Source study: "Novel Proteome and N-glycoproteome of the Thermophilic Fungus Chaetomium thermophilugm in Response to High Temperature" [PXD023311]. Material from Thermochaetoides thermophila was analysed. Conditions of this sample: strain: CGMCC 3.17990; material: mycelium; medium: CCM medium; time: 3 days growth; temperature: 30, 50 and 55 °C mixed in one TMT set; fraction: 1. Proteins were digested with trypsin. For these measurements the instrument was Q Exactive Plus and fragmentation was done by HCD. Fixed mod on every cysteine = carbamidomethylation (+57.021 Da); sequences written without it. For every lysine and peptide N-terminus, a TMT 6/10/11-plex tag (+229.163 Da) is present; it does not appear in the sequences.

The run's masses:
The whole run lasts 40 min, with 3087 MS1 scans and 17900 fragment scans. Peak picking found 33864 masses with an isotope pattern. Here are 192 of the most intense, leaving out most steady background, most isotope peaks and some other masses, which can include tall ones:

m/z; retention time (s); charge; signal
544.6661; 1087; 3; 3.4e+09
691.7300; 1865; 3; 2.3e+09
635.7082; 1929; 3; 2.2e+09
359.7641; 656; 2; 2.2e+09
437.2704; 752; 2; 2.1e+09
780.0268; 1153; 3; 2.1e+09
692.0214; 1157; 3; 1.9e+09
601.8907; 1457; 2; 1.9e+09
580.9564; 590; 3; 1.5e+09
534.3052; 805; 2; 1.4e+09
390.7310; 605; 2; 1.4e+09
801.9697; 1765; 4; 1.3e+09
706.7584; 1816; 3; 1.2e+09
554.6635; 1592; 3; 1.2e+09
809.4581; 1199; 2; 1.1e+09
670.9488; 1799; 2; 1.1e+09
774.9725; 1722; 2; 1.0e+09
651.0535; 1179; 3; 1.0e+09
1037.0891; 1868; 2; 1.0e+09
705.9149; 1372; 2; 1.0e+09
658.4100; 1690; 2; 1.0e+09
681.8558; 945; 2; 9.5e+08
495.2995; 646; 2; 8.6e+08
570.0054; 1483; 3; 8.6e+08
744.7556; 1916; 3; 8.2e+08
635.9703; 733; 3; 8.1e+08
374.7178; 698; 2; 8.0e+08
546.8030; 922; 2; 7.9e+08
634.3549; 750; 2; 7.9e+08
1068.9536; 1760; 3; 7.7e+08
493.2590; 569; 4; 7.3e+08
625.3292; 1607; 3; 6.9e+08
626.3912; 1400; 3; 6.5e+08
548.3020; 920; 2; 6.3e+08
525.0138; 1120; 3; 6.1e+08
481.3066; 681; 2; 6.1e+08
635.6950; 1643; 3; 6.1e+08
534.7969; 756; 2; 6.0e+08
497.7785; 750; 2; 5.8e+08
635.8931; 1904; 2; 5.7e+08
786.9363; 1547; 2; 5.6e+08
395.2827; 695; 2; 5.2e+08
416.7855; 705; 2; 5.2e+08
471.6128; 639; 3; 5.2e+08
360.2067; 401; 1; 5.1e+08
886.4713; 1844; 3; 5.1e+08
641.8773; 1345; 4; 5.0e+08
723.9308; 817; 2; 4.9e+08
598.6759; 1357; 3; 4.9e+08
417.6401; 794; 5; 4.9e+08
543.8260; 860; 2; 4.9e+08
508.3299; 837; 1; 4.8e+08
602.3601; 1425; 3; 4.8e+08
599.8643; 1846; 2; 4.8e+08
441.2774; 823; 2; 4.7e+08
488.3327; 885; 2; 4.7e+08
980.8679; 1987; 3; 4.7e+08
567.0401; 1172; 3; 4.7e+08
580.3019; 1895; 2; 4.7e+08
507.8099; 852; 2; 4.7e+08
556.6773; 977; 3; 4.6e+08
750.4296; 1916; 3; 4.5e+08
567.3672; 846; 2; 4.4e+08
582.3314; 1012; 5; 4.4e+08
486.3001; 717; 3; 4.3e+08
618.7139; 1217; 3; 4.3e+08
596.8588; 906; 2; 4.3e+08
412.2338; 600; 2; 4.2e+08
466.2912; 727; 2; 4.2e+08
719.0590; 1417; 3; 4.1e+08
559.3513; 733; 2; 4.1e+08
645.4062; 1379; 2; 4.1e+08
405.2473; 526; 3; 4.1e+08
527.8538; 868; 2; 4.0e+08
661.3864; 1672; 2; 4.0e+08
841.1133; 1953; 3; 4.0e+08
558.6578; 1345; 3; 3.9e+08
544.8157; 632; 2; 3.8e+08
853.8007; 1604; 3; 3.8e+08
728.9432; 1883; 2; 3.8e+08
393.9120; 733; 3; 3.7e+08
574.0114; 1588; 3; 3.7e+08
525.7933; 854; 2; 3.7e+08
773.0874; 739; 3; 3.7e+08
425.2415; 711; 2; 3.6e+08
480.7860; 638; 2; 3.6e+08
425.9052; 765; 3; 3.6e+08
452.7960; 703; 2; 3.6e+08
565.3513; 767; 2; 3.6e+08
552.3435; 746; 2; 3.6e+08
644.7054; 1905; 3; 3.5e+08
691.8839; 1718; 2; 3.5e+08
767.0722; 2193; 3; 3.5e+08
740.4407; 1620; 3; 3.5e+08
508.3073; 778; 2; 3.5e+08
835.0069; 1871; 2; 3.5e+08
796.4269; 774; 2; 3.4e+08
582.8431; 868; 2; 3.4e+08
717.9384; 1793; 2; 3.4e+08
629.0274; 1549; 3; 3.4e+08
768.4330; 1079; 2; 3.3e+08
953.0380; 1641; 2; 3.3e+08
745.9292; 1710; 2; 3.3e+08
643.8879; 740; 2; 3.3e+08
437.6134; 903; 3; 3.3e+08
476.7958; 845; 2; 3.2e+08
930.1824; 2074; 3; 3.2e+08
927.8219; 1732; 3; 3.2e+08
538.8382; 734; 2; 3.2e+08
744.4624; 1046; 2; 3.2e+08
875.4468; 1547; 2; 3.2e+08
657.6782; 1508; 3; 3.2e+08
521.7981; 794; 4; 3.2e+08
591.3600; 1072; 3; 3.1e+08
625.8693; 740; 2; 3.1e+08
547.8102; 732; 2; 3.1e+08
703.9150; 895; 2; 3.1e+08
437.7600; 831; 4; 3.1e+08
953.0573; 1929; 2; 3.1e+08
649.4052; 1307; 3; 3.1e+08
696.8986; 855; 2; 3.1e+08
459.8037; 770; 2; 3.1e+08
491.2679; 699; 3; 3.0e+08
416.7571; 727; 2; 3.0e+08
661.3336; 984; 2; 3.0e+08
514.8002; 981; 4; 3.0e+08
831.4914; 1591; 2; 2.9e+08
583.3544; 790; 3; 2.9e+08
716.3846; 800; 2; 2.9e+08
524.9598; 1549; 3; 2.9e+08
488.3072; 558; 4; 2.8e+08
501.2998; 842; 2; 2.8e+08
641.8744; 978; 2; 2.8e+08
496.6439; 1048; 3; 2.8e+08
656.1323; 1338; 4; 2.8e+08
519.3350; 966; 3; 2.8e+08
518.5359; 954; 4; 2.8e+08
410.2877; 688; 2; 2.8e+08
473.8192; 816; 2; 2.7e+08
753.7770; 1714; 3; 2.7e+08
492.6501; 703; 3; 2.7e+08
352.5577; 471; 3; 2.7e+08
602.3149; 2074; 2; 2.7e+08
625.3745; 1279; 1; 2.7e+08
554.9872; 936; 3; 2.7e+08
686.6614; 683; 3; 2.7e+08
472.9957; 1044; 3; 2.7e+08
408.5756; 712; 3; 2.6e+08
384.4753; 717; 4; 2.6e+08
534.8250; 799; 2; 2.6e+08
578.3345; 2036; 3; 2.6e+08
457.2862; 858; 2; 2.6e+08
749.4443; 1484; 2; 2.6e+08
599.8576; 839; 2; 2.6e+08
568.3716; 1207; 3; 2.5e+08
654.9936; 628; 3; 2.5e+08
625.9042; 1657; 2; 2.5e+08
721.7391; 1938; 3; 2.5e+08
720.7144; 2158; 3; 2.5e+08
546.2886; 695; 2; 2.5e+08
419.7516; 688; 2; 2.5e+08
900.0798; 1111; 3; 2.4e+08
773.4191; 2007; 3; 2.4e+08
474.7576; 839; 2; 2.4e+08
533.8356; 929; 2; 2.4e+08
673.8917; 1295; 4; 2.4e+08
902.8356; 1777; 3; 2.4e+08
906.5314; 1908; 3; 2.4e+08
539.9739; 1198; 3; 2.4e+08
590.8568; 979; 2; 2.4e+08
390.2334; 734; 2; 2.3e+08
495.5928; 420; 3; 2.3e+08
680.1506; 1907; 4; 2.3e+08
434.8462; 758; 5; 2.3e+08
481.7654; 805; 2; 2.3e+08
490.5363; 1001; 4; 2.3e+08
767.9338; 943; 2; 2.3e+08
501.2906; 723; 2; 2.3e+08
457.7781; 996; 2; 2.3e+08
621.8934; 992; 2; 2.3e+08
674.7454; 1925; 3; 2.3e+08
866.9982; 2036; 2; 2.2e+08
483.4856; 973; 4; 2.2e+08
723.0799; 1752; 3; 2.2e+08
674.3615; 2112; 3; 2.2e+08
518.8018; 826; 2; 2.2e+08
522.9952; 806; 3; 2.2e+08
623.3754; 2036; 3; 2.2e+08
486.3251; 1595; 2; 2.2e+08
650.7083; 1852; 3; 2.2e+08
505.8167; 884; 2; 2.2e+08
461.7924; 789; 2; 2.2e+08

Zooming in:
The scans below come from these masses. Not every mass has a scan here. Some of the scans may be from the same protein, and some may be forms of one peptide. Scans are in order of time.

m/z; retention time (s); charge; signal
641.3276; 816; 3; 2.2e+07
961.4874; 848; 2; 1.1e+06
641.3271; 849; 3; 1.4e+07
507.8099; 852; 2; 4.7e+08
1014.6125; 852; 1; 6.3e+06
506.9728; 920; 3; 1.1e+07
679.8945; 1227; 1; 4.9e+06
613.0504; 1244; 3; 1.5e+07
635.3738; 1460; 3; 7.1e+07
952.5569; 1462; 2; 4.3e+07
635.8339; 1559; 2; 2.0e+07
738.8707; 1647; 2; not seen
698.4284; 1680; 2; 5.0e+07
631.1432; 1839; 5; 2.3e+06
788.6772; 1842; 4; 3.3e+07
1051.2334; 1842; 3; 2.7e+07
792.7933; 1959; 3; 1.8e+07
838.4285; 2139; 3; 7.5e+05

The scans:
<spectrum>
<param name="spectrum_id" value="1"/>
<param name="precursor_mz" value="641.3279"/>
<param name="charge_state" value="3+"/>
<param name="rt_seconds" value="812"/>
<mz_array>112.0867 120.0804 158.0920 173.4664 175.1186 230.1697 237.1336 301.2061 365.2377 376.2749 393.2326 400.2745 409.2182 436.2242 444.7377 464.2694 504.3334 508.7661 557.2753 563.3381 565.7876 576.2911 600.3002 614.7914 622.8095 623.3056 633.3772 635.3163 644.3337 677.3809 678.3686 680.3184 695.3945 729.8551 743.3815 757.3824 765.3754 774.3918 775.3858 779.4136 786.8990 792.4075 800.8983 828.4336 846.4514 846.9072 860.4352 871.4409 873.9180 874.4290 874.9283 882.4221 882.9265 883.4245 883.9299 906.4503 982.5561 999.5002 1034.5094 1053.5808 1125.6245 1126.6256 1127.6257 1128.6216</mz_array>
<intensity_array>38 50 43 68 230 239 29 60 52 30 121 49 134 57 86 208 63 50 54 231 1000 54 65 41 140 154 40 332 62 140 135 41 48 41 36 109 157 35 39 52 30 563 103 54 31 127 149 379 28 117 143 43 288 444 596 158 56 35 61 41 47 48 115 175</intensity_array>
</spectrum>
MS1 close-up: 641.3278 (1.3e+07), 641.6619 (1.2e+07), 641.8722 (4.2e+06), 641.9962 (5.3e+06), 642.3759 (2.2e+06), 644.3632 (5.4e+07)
Potential peptides:
  YAVNN(deam)NQPRPESFR (90%)
  YAVN(deam)NNQPRPESFR (10%)
The peaks do not settle the modification site.
Annotation (first sequence): 112.0867 immonium R-NH3 | 120.0804 immonium F | 158.0920 y1-NH3 | 175.1186 y1 | 230.1697 tag ion | 365.2377 a1 | 393.2326 b1 | 409.2182 y3 | 436.2242 y7-NH3 2+ | 444.7377 y7 2+ | 464.2694 b2 | 508.7661 y8 2+ | 557.2753 y9-NH3 2+ | 563.3381 b3 | 565.7876 y9 2+ | 614.7914 y10-NH3 2+ | 623.3056 y10 2+ | 635.3163 y5 | 644.3337 b9 2+ | 677.3809 b4 | 680.3184 y11 2+ | 729.8551 y12 2+ | 757.3824 b11 2+ | 765.3754 y13 2+ | 774.3918 b5-H2O | 775.3858 b5-NH3 | 792.4075 b5 | 800.8983 b12 2+ | 871.4409 y7-NH3 | 874.4290 b13 2+ | 874.9283 b13 2+ M+1 | 906.4503 b6 | 999.5002 y8-NH3 | 1034.5094 b7

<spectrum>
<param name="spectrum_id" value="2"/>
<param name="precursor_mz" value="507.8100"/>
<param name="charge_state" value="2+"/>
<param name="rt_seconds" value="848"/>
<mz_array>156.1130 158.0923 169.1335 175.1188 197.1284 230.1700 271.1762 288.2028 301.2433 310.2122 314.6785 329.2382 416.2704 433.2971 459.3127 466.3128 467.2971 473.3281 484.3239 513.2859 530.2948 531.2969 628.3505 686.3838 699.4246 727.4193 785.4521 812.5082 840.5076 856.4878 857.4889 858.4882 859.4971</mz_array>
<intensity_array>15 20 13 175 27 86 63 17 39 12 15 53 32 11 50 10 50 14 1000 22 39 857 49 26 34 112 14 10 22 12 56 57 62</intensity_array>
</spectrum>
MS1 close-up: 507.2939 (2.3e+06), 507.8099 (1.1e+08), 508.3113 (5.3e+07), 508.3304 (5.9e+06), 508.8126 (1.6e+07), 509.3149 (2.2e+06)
Potential peptides:
  VSDPVIR (99%)
Annotation: 158.0923 y1-NH3 | 169.1335 int(PV-CO) | 175.1188 y1 | 197.1284 int(PV) | 230.1700 tag ion | 271.1762 y2-NH3 | 288.2028 y2 | 301.2433 a1 | 310.2122 int(PVI) | 329.2382 b1 | 416.2704 b2 | 466.3128 y4-H2O | 467.2971 y4-NH3 | 484.3239 y4 | 513.2859 b3-H2O | 531.2969 b3 | 628.3505 b4 | 686.3838 y6 | 699.4246 a5 | 727.4193 b5 | 812.5082 a6 | 840.5076 b6

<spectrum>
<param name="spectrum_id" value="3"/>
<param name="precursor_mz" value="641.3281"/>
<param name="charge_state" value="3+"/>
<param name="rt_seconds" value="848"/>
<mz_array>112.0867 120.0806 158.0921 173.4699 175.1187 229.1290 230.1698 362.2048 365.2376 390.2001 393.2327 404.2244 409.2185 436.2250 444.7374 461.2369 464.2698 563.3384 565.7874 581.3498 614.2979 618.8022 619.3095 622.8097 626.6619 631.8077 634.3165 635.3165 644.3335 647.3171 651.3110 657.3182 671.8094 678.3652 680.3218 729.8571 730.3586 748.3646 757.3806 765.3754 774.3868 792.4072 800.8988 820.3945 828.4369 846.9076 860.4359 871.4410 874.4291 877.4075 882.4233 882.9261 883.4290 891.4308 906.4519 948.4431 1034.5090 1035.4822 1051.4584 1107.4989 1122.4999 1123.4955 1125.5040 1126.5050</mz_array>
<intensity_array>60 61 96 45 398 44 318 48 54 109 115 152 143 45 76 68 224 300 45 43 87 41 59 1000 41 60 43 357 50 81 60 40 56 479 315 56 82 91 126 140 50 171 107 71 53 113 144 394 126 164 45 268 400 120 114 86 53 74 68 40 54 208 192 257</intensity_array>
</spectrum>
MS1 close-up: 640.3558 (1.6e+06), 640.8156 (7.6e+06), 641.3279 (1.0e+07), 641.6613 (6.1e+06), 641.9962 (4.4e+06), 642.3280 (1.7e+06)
Same precursor as scan 1. A modification may sit on another residue here, which would move the fragments between the two sites. The peaks in common include scan 1's y1, y3, y5, y7 2+, y9 2+, y11 2+, y12 2+ and y13 2+.
Potential peptides:
  YAVN(deam)NNQPRPESFR (99%)
Annotation: 112.0867 immonium R-NH3 | 120.0806 immonium F | 158.0921 y1-NH3 | 175.1187 y1 | 230.1698 tag ion | 365.2376 a1 | 393.2327 b1 | 409.2185 y3 | 436.2250 y7-NH3 2+ | 444.7374 y7 2+ | 464.2698 b2 | 563.3384 b3 | 565.7874 y9 2+ | 614.2979 y10-NH3 2+ | 622.8097 y10 2+ | 635.3165 y5 | 644.3335 b9 2+ | 671.8094 y11-NH3 2+ | 678.3652 b4 | 680.3218 y11 2+ | 729.8571 y12 2+ | 730.3586 y12 2+ M+1 | 757.3806 b11 2+ | 765.3754 y13 2+ | 792.4072 b5 | 800.8988 b12 2+ | 871.4410 y7-NH3 | 874.4291 b13 2+ | 906.4519 b6 | 1034.5090 b7

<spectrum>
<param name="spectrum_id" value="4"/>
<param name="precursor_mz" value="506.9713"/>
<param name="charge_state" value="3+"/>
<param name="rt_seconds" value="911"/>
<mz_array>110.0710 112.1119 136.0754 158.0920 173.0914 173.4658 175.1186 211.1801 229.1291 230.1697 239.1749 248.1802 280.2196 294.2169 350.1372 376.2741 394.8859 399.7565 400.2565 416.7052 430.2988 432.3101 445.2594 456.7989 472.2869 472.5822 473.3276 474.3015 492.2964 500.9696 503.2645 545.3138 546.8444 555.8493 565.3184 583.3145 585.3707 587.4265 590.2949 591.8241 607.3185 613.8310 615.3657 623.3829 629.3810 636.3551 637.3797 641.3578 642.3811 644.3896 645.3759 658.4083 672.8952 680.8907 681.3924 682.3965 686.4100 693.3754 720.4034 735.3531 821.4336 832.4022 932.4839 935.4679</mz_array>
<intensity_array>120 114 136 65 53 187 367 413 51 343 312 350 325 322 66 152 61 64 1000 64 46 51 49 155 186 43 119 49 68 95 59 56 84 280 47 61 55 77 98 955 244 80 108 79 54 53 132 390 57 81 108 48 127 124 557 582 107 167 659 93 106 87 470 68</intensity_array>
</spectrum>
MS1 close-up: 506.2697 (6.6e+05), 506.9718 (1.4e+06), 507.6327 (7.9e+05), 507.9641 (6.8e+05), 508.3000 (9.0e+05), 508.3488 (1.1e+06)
Potential peptides:
  KPDLPTYAR (99%)
Annotation: 136.0754 immonium Y | 158.0920 y1-NH3 | 175.1186 y1 | 229.1291 y2-NH3 | 230.1697 tag ion | 294.2169 b1 2+ | 400.2565 b3 2+ | 456.7989 b4 2+ | 500.9696 precursor-H2O 3+ | 546.8444 b6-H2O 2+ | 555.8493 b6 2+ | 587.4265 b1 | 590.2949 y5-NH3 | 607.3185 y5 | 637.3797 b7 2+ | 672.8952 b8 2+ | 720.4034 y6 | 932.4839 y8

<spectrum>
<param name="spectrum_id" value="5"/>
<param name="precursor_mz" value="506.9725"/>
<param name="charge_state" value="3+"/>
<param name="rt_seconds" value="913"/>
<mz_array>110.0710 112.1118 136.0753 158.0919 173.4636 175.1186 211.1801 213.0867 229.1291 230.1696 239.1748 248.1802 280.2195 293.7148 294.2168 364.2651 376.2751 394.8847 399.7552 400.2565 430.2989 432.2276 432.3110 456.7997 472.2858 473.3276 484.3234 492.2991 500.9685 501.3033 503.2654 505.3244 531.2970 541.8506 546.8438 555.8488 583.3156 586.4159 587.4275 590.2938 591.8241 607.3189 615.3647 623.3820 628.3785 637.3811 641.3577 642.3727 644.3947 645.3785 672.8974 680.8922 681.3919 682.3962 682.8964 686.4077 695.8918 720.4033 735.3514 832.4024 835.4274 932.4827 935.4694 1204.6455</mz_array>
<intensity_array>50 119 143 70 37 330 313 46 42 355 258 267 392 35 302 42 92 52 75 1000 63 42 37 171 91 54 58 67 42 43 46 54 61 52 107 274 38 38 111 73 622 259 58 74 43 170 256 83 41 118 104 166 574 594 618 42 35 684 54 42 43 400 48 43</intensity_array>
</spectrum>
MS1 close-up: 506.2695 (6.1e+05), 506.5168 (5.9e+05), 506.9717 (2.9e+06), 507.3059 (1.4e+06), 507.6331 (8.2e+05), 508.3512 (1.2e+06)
Same precursor as scan 4 and at about the same time. The peaks in common include scan 4's b4 2+, b6 2+, b7 2+, b8 2+, y1, y5, y6 and y8.
Potential peptides:
  KPDLPTYAR (99%)
Annotation: 136.0753 immonium Y | 158.0919 y1-NH3 | 175.1186 y1 | 213.0867 int(PD) | 229.1291 y2-NH3 | 230.1696 tag ion | 294.2168 b1 2+ | 400.2565 b3 2+ | 456.7997 b4 2+ | 500.9685 precursor-H2O 3+ | 501.3033 precursor-H2O 3+ M+1 | 505.3244 b5 2+ | 546.8438 b6-H2O 2+ | 555.8488 b6 2+ | 587.4275 b1 | 590.2938 y5-NH3 | 607.3189 y5 | 628.3785 b7-H2O 2+ | 637.3811 b7 2+ | 672.8974 b8 2+ | 720.4033 y6 | 835.4274 y7 | 932.4827 y8

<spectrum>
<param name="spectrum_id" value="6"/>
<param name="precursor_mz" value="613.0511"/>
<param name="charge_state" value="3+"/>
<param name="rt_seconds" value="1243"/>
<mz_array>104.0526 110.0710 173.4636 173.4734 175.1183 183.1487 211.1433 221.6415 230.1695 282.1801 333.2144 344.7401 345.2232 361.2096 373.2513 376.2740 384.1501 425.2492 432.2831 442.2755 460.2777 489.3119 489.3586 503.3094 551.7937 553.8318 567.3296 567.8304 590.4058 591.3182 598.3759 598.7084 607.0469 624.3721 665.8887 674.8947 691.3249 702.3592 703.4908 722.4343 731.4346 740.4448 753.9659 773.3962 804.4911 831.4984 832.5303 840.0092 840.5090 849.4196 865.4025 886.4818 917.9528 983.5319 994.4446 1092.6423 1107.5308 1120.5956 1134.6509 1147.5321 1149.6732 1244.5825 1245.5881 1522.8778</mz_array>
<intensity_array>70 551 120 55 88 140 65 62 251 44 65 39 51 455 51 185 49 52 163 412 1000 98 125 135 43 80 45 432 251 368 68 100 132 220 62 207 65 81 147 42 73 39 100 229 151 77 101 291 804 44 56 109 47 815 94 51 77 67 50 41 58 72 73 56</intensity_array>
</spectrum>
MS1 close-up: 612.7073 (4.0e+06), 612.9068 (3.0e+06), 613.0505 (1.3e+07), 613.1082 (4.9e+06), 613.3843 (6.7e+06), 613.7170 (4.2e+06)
Potential peptides:
  TKGPYELTLK (99%)
Annotation: 230.1695 tag ion | 344.7401 b2 2+ | 373.2513 b3 2+ | 376.2740 y1 | 489.3586 y2 | 503.3094 b5 2+ | 567.8304 b6 2+ | 590.4058 y3 | 607.0469 precursor-H2O 3+ | 624.3721 b7 2+ | 665.8887 b8-H2O 2+ | 674.8947 b8 2+ | 703.4908 y4 | 722.4343 b9-H2O 2+ | 731.4346 b9 2+ | 753.9659 y9 2+ | 832.5303 y5 | 1092.6423 y7 | 1134.6509 b6 | 1149.6732 y8

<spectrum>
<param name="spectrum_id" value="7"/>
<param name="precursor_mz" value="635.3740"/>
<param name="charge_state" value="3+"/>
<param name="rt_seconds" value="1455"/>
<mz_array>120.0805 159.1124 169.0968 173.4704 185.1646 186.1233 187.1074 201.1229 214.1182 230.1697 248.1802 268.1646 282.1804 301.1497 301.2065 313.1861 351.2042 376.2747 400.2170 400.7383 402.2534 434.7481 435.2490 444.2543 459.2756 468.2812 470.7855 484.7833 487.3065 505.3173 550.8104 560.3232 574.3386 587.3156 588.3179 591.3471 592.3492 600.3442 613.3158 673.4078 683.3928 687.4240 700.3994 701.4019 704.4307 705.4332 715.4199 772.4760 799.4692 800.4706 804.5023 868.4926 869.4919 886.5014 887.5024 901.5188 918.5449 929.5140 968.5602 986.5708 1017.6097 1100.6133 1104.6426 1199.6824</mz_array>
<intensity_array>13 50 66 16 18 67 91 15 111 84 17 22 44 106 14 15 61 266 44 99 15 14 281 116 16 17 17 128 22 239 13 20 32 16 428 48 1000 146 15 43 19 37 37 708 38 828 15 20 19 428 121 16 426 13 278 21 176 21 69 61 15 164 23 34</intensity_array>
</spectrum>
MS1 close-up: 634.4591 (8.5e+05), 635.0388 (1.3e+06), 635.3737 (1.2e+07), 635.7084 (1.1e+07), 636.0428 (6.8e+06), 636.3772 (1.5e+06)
Potential peptides:
  ATGEIVSVNVISEK (99%)
Annotation: 159.1124 int(VS-CO) | 169.0968 int(VS-H2O) | 186.1233 int(VN-CO) | 187.1074 int(VS) | 201.1229 int(IS) | 214.1182 int(VN) | 230.1697 tag ion | 301.1497 int(SVN) | 301.2065 b1 | 313.1861 int(VNV) | 376.2747 y1 | 400.2170 int(VSVN) | 402.2534 b2 | 459.2756 b3 | 487.3065 y2-H2O | 505.3173 y2 | 560.3232 a4 | 574.3386 y3-H2O | 588.3179 b4 | 592.3492 y3 | 673.4078 a5 | 683.3928 b5-H2O | 687.4240 y4-H2O | 701.4019 b5 | 705.4332 y4 | 772.4760 a6 | 800.4706 b6 | 804.5023 y5 | 869.4919 b7-H2O | 887.5024 b7 | 901.5188 y6-NH3 | 918.5449 y6 | 968.5602 b8-H2O | 986.5708 b8 | 1017.6097 y7 | 1100.6133 b9 | 1104.6426 y8 | 1199.6824 b10

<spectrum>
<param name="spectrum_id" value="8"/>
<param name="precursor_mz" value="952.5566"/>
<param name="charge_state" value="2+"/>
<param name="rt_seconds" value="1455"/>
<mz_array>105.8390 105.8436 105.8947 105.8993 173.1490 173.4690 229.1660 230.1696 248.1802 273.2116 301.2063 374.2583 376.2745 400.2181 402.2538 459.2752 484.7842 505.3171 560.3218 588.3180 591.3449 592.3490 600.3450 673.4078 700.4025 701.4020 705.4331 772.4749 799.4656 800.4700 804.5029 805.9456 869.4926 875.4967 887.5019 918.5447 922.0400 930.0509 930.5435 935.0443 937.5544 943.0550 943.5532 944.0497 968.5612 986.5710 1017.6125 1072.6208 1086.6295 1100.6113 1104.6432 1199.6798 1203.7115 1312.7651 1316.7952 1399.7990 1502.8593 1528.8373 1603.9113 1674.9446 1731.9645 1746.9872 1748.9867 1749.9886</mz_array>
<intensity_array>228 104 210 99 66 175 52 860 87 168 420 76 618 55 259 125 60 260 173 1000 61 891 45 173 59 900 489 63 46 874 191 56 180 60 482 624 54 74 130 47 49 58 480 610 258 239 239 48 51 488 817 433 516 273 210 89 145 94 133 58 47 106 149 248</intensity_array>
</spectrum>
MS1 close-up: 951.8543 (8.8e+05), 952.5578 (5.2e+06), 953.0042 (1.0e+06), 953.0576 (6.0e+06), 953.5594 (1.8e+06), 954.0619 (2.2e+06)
Same neutral mass as scan 7, in a different charge state and at about the same time. The peaks in common include scan 7's y1, y2, y3, y4, y5, y6, y7 and y8.
Potential peptides:
  ATGEIVSVNVISEK (99%)
Annotation: 230.1696 tag ion | 273.2116 a1 | 301.2063 b1 | 374.2583 a2 | 376.2745 y1 | 400.2181 int(VSVN) | 402.2538 b2 | 459.2752 b3 | 505.3171 y2 | 560.3218 a4 | 588.3180 b4 | 592.3490 y3 | 673.4078 a5 | 701.4020 b5 | 705.4331 y4 | 772.4749 a6 | 800.4700 b6 | 804.5029 y5 | 869.4926 b7-H2O | 887.5019 b7 | 918.5447 y6 | 943.5532 precursor-H2O 2+ | 944.0497 precursor-NH3 2+ | 968.5612 b8-H2O | 986.5710 b8 | 1017.6125 y7 | 1072.6208 a9 | 1086.6295 y8-H2O | 1100.6113 b9 | 1104.6432 y8 | 1199.6798 b10 | 1203.7115 y9 | 1312.7651 b11 | 1316.7952 y10 | 1399.7990 b12 | 1502.8593 y12 | 1528.8373 b13 | 1603.9113 y13

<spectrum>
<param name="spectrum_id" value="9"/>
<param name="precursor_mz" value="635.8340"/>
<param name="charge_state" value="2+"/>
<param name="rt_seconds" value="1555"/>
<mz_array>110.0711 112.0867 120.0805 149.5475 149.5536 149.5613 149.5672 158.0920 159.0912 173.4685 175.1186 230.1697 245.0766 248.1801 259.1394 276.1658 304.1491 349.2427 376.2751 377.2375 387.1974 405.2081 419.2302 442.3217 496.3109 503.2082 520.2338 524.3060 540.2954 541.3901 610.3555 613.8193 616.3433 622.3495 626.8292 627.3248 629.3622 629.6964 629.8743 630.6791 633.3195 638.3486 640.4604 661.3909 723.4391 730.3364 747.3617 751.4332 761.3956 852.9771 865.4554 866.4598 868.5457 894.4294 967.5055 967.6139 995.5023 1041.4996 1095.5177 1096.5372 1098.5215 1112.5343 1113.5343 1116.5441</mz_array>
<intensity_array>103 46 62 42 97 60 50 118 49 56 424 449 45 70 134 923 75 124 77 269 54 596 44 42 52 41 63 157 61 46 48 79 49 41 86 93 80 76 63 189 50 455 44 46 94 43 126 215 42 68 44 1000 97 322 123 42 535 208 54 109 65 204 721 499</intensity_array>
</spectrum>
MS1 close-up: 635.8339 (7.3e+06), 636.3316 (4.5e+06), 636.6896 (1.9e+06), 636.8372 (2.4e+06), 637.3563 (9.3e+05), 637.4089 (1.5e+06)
Potential peptides:
  FFNIDETR (99%)
Annotation: 112.0867 immonium R-NH3 | 120.0805 immonium F | 158.0920 y1-NH3 | 175.1186 y1 | 230.1697 tag ion | 245.0766 int(DE) | 259.1394 y2-NH3 | 276.1658 y2 | 349.2427 a1 | 377.2375 b1 | 387.1974 y3-H2O | 405.2081 y3 | 496.3109 a2 | 503.2082 y4-NH3 | 520.2338 y4 | 524.3060 b2 | 610.3555 a3 | 626.8292 precursor-H2O 2+ | 627.3248 precursor-NH3 2+ | 633.3195 y5 | 638.3486 b3 | 723.4391 a4 | 730.3364 y6-NH3 | 747.3617 y6 | 751.4332 b4 | 866.4598 b5 | 894.4294 y7 | 967.5055 a6 | 995.5023 b6

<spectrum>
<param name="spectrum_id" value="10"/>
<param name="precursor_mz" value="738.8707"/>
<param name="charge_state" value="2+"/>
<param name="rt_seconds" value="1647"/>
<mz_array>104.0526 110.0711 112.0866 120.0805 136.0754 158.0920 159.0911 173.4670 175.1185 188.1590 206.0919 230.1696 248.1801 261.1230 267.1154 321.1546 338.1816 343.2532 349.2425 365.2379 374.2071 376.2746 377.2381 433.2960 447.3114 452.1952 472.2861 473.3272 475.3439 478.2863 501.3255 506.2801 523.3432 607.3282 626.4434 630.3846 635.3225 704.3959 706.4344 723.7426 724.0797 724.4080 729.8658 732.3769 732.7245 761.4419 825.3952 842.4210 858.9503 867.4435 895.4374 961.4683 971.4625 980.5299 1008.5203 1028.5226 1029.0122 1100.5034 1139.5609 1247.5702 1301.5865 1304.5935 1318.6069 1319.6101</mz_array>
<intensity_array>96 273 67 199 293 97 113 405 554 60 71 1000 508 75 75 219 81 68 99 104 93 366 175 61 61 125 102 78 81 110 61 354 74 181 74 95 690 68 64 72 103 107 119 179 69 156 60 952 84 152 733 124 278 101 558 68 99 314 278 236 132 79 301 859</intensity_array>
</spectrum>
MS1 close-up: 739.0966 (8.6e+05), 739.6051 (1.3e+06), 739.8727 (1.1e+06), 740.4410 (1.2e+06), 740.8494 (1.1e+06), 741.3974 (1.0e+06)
Potential peptides:
  FEEPYLMYR (99%)
Annotation: 104.0526 immonium M | 112.0866 immonium R-NH3 | 120.0805 immonium F | 136.0754 immonium Y | 158.0920 y1-NH3 | 175.1185 y1 | 230.1696 tag ion | 261.1230 int(PY) | 321.1546 y2-NH3 | 338.1816 y2 | 349.2425 a1 | 374.2071 int(PYL) | 377.2381 b1 | 452.1952 y3-NH3 | 478.2863 a2 | 506.2801 b2 | 607.3282 a3 | 635.3225 b3 | 729.8658 precursor-H2O 2+ | 732.3769 b4 | 825.3952 y6-NH3 | 842.4210 y6 | 867.4435 a5 | 895.4374 b5 | 971.4625 y7 | 980.5299 a6 | 1008.5203 b6 | 1100.5034 y8 | 1139.5609 b7

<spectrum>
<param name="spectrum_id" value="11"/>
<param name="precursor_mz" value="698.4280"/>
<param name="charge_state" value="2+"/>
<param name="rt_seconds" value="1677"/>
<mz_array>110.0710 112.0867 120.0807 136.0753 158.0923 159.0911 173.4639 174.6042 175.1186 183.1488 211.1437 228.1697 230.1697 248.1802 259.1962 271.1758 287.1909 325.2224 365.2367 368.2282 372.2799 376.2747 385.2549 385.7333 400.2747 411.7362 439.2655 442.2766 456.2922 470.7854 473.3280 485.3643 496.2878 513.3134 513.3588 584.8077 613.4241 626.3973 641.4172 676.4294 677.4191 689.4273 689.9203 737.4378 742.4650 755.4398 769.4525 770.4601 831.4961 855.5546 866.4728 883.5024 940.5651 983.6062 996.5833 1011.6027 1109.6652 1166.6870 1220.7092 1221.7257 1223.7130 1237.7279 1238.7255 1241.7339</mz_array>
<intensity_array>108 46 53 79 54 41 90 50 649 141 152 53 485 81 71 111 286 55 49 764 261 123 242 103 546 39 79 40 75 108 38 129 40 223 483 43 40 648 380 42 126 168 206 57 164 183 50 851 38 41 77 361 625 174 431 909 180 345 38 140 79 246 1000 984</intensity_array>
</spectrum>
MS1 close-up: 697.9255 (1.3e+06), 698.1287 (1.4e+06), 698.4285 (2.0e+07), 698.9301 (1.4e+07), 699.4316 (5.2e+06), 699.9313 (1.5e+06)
Potential peptides:
  IQAVEIAGIPR (60%)
  IQAVIEAGIPR (5%)
  IQAVIEAGPIR (5%)
These differ by one swap of neighbours.
Annotation (first sequence): 112.0867 immonium R-NH3 | 158.0923 y1-NH3 | 175.1186 y1 | 230.1697 tag ion | 368.2282 y3-NH3 | 385.2549 y3 | 442.2766 y4 | 496.2878 y5-NH3 | 513.3134 y5 | 613.4241 a4 | 626.3973 y6 | 641.4172 b4 | 689.4273 precursor-H2O 2+ | 689.9203 precursor-NH3 2+ | 742.4650 a5 | 755.4398 y7 | 770.4601 b5 | 983.6062 a8 | 1011.6027 b8

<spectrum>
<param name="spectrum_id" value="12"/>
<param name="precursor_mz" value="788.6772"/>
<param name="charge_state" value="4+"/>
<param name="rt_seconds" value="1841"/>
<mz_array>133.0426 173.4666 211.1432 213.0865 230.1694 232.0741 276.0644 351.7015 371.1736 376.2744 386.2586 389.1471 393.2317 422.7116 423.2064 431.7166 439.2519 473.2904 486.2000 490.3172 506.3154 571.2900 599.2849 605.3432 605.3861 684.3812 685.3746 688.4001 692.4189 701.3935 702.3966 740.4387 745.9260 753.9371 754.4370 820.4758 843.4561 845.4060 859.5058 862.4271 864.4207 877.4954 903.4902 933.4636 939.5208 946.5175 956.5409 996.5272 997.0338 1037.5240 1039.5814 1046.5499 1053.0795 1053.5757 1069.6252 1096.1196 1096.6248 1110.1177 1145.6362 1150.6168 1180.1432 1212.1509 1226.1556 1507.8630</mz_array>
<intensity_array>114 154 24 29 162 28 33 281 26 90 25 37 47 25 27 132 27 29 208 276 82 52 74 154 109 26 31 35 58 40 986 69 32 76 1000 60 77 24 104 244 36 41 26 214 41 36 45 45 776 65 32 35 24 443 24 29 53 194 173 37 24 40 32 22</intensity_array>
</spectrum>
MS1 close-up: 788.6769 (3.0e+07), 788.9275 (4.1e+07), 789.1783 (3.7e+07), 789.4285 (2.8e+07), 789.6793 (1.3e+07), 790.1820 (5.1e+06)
Potential peptides:
  YLVSQGCIKPLCDLLACPDNK (99%)
Annotation: 133.0426 immonium C(cam) | 211.1432 int(PL) | 213.0865 int(PD) | 230.1694 tag ion | 232.0741 int(AC) | 276.0644 int(CD) | 351.7015 y4 2+ | 371.1736 int(PLC) | 376.2744 y1 | 389.1471 int(LCD) | 393.2317 b1 | 422.7116 y5-H2O 2+ | 423.2064 y5-NH3 2+ | 431.7166 y5 2+ | 473.2904 y2-NH3 | 486.2000 int(PLCD) | 490.3172 y2 | 506.3154 b2 | 599.2849 int(PLCDL) | 605.3432 y3 | 605.3861 b3 | 684.3812 y4-H2O | 685.3746 y4-NH3 | 688.4001 int(GCIK) | 692.4189 b4 | 702.3966 y4 | 745.9260 b9-NH3 2+ | 754.4370 b9 2+ | 820.4758 b5 | 845.4060 y5-NH3 | 859.5058 b11 2+ | 862.4271 y5 | 877.4954 b6 | 933.4636 y6 | 939.5208 b12 2+ | 997.0338 b13 2+ | 1037.5240 b7 | 1046.5499 y7 | 1053.5757 b14 2+ | 1110.1177 b15 2+ | 1145.6362 b16 2+ | 1150.6168 b8 | 1507.8630 b9

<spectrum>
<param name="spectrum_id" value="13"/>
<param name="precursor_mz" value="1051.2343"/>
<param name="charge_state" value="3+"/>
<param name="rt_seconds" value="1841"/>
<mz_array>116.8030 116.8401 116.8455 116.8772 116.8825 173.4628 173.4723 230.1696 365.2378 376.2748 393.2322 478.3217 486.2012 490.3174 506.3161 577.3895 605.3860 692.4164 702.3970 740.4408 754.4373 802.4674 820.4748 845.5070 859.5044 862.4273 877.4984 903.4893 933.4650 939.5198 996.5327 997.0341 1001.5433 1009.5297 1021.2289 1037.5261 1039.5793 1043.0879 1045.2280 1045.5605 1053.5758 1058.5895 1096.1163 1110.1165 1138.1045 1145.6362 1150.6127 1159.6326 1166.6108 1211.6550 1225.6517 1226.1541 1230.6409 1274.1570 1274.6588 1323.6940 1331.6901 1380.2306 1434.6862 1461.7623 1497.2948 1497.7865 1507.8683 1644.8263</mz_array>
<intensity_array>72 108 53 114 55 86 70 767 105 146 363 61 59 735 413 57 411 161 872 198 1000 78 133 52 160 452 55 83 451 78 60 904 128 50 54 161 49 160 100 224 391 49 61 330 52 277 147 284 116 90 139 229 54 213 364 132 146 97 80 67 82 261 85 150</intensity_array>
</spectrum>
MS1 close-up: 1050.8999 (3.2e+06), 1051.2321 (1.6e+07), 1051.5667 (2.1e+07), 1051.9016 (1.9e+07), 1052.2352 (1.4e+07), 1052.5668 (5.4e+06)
The same neutral mass as scan 12, at another charge and at about the same time. Recurring here: scan 12's b14 2+, b15 2+, b16 2+, y1, y2, y4, y5 and y6.
Potential peptides:
  YLVSQGCIKPLCDLLACPDNK (99%)
Annotation: 230.1696 tag ion | 365.2378 a1 | 376.2748 y1 | 393.2322 b1 | 478.3217 a2 | 486.2012 int(PLCD) | 490.3174 y2 | 506.3161 b2 | 577.3895 a3 | 605.3860 b3 | 692.4164 b4 | 702.3970 y4 | 754.4373 b9 2+ | 802.4674 b5-H2O | 820.4748 b5 | 859.5044 b11 2+ | 862.4273 y5 | 877.4984 b6 | 933.4650 y6 | 939.5198 b12 2+ | 997.0341 b13 2+ | 1001.5433 y13 2+ | 1009.5297 a7 | 1037.5261 b7 | 1045.2280 precursor-H2O 3+ | 1045.5605 precursor-NH3 3+ | 1053.5758 b14 2+ | 1110.1165 b15 2+ | 1138.1045 y15 2+ | 1145.6362 b16 2+ | 1150.6127 b8 | 1159.6326 y8 | 1166.6108 y16 2+ | 1225.6517 b17 2+ | 1226.1541 b17 2+ M+1 | 1230.6409 y17 2+ | 1274.6588 y9 | 1323.6940 y19 2+ | 1331.6901 b19 2+ | 1380.2306 y20 2+ | 1434.6862 y10 | 1507.8683 b9 | 1644.8263 y12

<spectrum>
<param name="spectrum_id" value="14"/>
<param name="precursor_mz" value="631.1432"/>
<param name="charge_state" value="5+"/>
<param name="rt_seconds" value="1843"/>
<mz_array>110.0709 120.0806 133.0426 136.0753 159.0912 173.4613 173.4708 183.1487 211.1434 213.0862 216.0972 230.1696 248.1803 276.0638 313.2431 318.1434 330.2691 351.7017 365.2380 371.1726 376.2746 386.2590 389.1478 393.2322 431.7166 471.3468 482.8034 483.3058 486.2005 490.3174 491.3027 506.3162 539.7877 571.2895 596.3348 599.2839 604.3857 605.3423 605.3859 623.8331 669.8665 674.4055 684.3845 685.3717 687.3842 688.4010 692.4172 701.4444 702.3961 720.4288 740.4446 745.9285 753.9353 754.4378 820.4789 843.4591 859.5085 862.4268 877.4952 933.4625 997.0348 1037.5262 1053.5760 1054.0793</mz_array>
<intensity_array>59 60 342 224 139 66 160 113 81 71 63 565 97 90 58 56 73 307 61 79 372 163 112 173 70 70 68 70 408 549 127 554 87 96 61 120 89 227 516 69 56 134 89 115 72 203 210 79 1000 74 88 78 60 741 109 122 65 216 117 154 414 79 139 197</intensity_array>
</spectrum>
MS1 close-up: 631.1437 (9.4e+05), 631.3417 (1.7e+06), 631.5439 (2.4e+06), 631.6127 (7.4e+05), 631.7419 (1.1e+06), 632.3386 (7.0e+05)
The same neutral mass as scan 12, in a different charge state and at about the same time. The peaks in common include that scan's y1, y2, y3, y4, y4 2+, y5, y5 2+ and y6.
Potential peptides:
  YLVSQGCIKPLCDLLACPDNK (99%)
Annotation: 133.0426 immonium C(cam) | 136.0753 immonium Y | 183.1487 int(PL-CO) | 211.1434 int(PL) | 213.0862 int(PD) | 216.0972 int(SQ) | 230.1696 tag ion | 276.0638 int(CD) | 351.7017 y4 2+ | 365.2380 a1 | 371.1726 int(PLC) | 376.2746 y1 | 389.1478 int(LCD) | 393.2322 b1 | 431.7166 y5 2+ | 471.3468 int(IK) | 486.2005 int(PLCD) | 490.3174 y2 | 506.3162 b2 | 599.2839 int(PLCDL) | 605.3423 y3 | 605.3859 b3 | 674.4055 b4-H2O | 684.3845 y4-H2O | 685.3717 y4-NH3 | 688.4010 int(GCIK) | 692.4172 b4 | 702.3961 y4 | 745.9285 b9-NH3 2+ | 754.4378 b9 2+ | 820.4789 b5 | 859.5085 b11 2+ | 862.4268 y5 | 877.4952 b6 | 933.4625 y6 | 997.0348 b13 2+ | 1037.5262 b7 | 1053.5760 b14 2+ | 1054.0793 b14 2+ M+1

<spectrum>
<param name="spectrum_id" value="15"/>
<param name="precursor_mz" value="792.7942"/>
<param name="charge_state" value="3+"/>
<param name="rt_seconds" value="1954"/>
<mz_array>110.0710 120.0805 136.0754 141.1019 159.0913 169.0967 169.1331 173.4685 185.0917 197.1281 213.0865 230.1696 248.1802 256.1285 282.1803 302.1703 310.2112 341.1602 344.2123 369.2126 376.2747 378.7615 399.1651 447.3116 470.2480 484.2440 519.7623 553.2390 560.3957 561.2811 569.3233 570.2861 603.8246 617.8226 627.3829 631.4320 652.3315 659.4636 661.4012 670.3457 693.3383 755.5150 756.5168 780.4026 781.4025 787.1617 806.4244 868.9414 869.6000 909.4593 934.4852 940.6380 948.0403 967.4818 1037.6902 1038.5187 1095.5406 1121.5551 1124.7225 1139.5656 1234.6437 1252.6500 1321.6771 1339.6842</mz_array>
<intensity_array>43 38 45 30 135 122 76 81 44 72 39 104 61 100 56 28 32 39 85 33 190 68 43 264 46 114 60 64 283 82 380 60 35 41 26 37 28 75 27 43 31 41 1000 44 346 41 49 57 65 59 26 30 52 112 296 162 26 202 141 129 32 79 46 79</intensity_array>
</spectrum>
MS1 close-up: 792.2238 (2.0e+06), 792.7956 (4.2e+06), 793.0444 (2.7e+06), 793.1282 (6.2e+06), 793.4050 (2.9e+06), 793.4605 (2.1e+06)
Potential peptides:
  NPQPDWATISPALPVLAK (99%)
Annotation: 141.1019 int(PA-CO) | 159.0913 immonium W | 169.0967 int(PA) | 169.1331 int(PV-CO) | 185.0917 int(SP) | 197.1281 int(PV) | 213.0865 int(PD) | 230.1696 tag ion | 256.1285 int(SPA) | 282.1803 int(PAL) | 302.1703 int(TIS) | 310.2112 int(LPV) | 344.2123 b1 | 369.2126 int(ISPA) | 376.2747 y1 | 378.7615 y5 2+ | 399.1651 int(PDW) | 447.3116 y2 | 560.3957 y3 | 569.3233 b3 | 659.4636 y4 | 756.5168 y5 | 781.4025 b5 | 869.6000 y6 | 940.6380 y7 | 967.4818 b6 | 1037.6902 y8 | 1038.5187 b7 | 1121.5551 b8-H2O | 1124.7225 y9 | 1139.5656 b8 | 1234.6437 b9-H2O | 1252.6500 b9 | 1321.6771 b10-H2O | 1339.6842 b10

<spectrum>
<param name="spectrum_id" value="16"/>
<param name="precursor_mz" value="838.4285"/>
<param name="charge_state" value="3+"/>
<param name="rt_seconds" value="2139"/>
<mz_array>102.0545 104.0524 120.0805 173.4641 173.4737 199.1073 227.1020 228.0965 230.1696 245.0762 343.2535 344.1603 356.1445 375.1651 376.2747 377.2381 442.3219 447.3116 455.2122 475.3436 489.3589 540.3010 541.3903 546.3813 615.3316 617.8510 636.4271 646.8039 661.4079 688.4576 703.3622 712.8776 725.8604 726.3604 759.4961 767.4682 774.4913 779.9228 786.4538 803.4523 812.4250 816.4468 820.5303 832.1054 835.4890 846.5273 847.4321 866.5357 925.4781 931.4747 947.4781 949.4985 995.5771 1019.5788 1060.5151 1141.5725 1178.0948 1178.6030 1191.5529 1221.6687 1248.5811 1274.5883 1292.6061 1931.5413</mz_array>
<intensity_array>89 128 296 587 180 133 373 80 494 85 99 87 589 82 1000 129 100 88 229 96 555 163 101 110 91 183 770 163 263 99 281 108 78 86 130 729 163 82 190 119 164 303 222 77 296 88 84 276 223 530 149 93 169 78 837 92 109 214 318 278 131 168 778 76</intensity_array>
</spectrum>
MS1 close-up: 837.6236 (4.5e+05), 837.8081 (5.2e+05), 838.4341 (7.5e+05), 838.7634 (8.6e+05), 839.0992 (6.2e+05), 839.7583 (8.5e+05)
Potential peptides:
  FYYLDEMTPEEVMFIK (99%)
Annotation: 102.0545 immonium E | 104.0524 immonium M | 120.0805 immonium F | 199.1073 int(TP) | 227.1020 int(PE) | 230.1696 tag ion | 245.0762 int(DE) | 356.1445 int(PEE) | 376.2747 y1 | 377.2381 b1 | 455.2122 int(PEEV) | 489.3589 y2 | 540.3010 b2 | 636.4271 y3 | 703.3622 b3 | 767.4682 y4 | 816.4468 b4 | 866.5357 y5 | 931.4747 b5 | 995.5771 y6 | 1060.5151 b6 | 1191.5529 b7 | 1221.6687 y8 | 1274.5883 b8-H2O | 1292.6061 b8

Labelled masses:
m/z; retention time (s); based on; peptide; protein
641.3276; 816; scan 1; YAVNN(deam)NQPRPESFR (site uncertain); Trehalase (G0SCB0)
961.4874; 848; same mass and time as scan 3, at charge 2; YAVN(deam)NNQPRPESFR; Trehalase (G0SCB0)
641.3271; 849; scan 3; YAVN(deam)NNQPRPESFR; Trehalase (G0SCB0)
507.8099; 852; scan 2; VSDPVIR; Trehalase (G0SCB0)
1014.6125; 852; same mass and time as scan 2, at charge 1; VSDPVIR; Trehalase (G0SCB0)
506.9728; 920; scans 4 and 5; KPDLPTYAR; tRNA ligase (G0S6G2)
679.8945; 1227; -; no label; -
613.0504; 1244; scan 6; TKGPYELTLK; tRNA ligase (G0S6G2)
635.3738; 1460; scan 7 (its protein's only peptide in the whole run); ATGEIVSVNVISEK; 60S ribosomal protein L20 (G0SCE2) (rests on one peptide)
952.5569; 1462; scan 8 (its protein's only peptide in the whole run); ATGEIVSVNVISEK; 60S ribosomal protein L20 (G0SCE2) (rests on one peptide)
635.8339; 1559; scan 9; FFNIDETR; tRNA ligase (G0S6G2)
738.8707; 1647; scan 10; FEEPYLMYR; tRNA ligase (G0S6G2)
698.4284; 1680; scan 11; IQAVEIAGIPR (uncertain); -
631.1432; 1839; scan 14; YLVSQGCIKPLCDLLACPDNK; Importin subunit alpha (G0SDT2)
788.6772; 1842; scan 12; YLVSQGCIKPLCDLLACPDNK; Importin subunit alpha (G0SDT2)
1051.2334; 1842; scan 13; YLVSQGCIKPLCDLLACPDNK; Importin subunit alpha (G0SDT2)
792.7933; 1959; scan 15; NPQPDWATISPALPVLAK; Importin subunit alpha (G0SDT2)
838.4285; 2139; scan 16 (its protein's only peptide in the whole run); FYYLDEMTPEEVMFIK; Uncharacterized protein (G0SHZ5) (rests on one peptide)

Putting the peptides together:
- Scans 1, 2 and 3: 2 peptides of Trehalase (CTHT_0056580, G0SCB0, Chaetomium thermophilum). These scans cover residues 120-126 and 284-297 of its 709 residues.
- Scans 4, 5, 6, 9 and 10: 4 peptides of tRNA ligase (CTHT_0034810, G0S6G2, Chaetomium thermophilum). These scans cover residues 91-99, 121-128, 139-148 and 326-334 of its 846 residues.
- Scans 12, 13, 14 and 15: 2 peptides of Importin subunit alpha (CTHT_0052900, G0SDT2, Chaetomium thermophilum). These scans cover residues 241-258 and 417-437 of its 545 residues.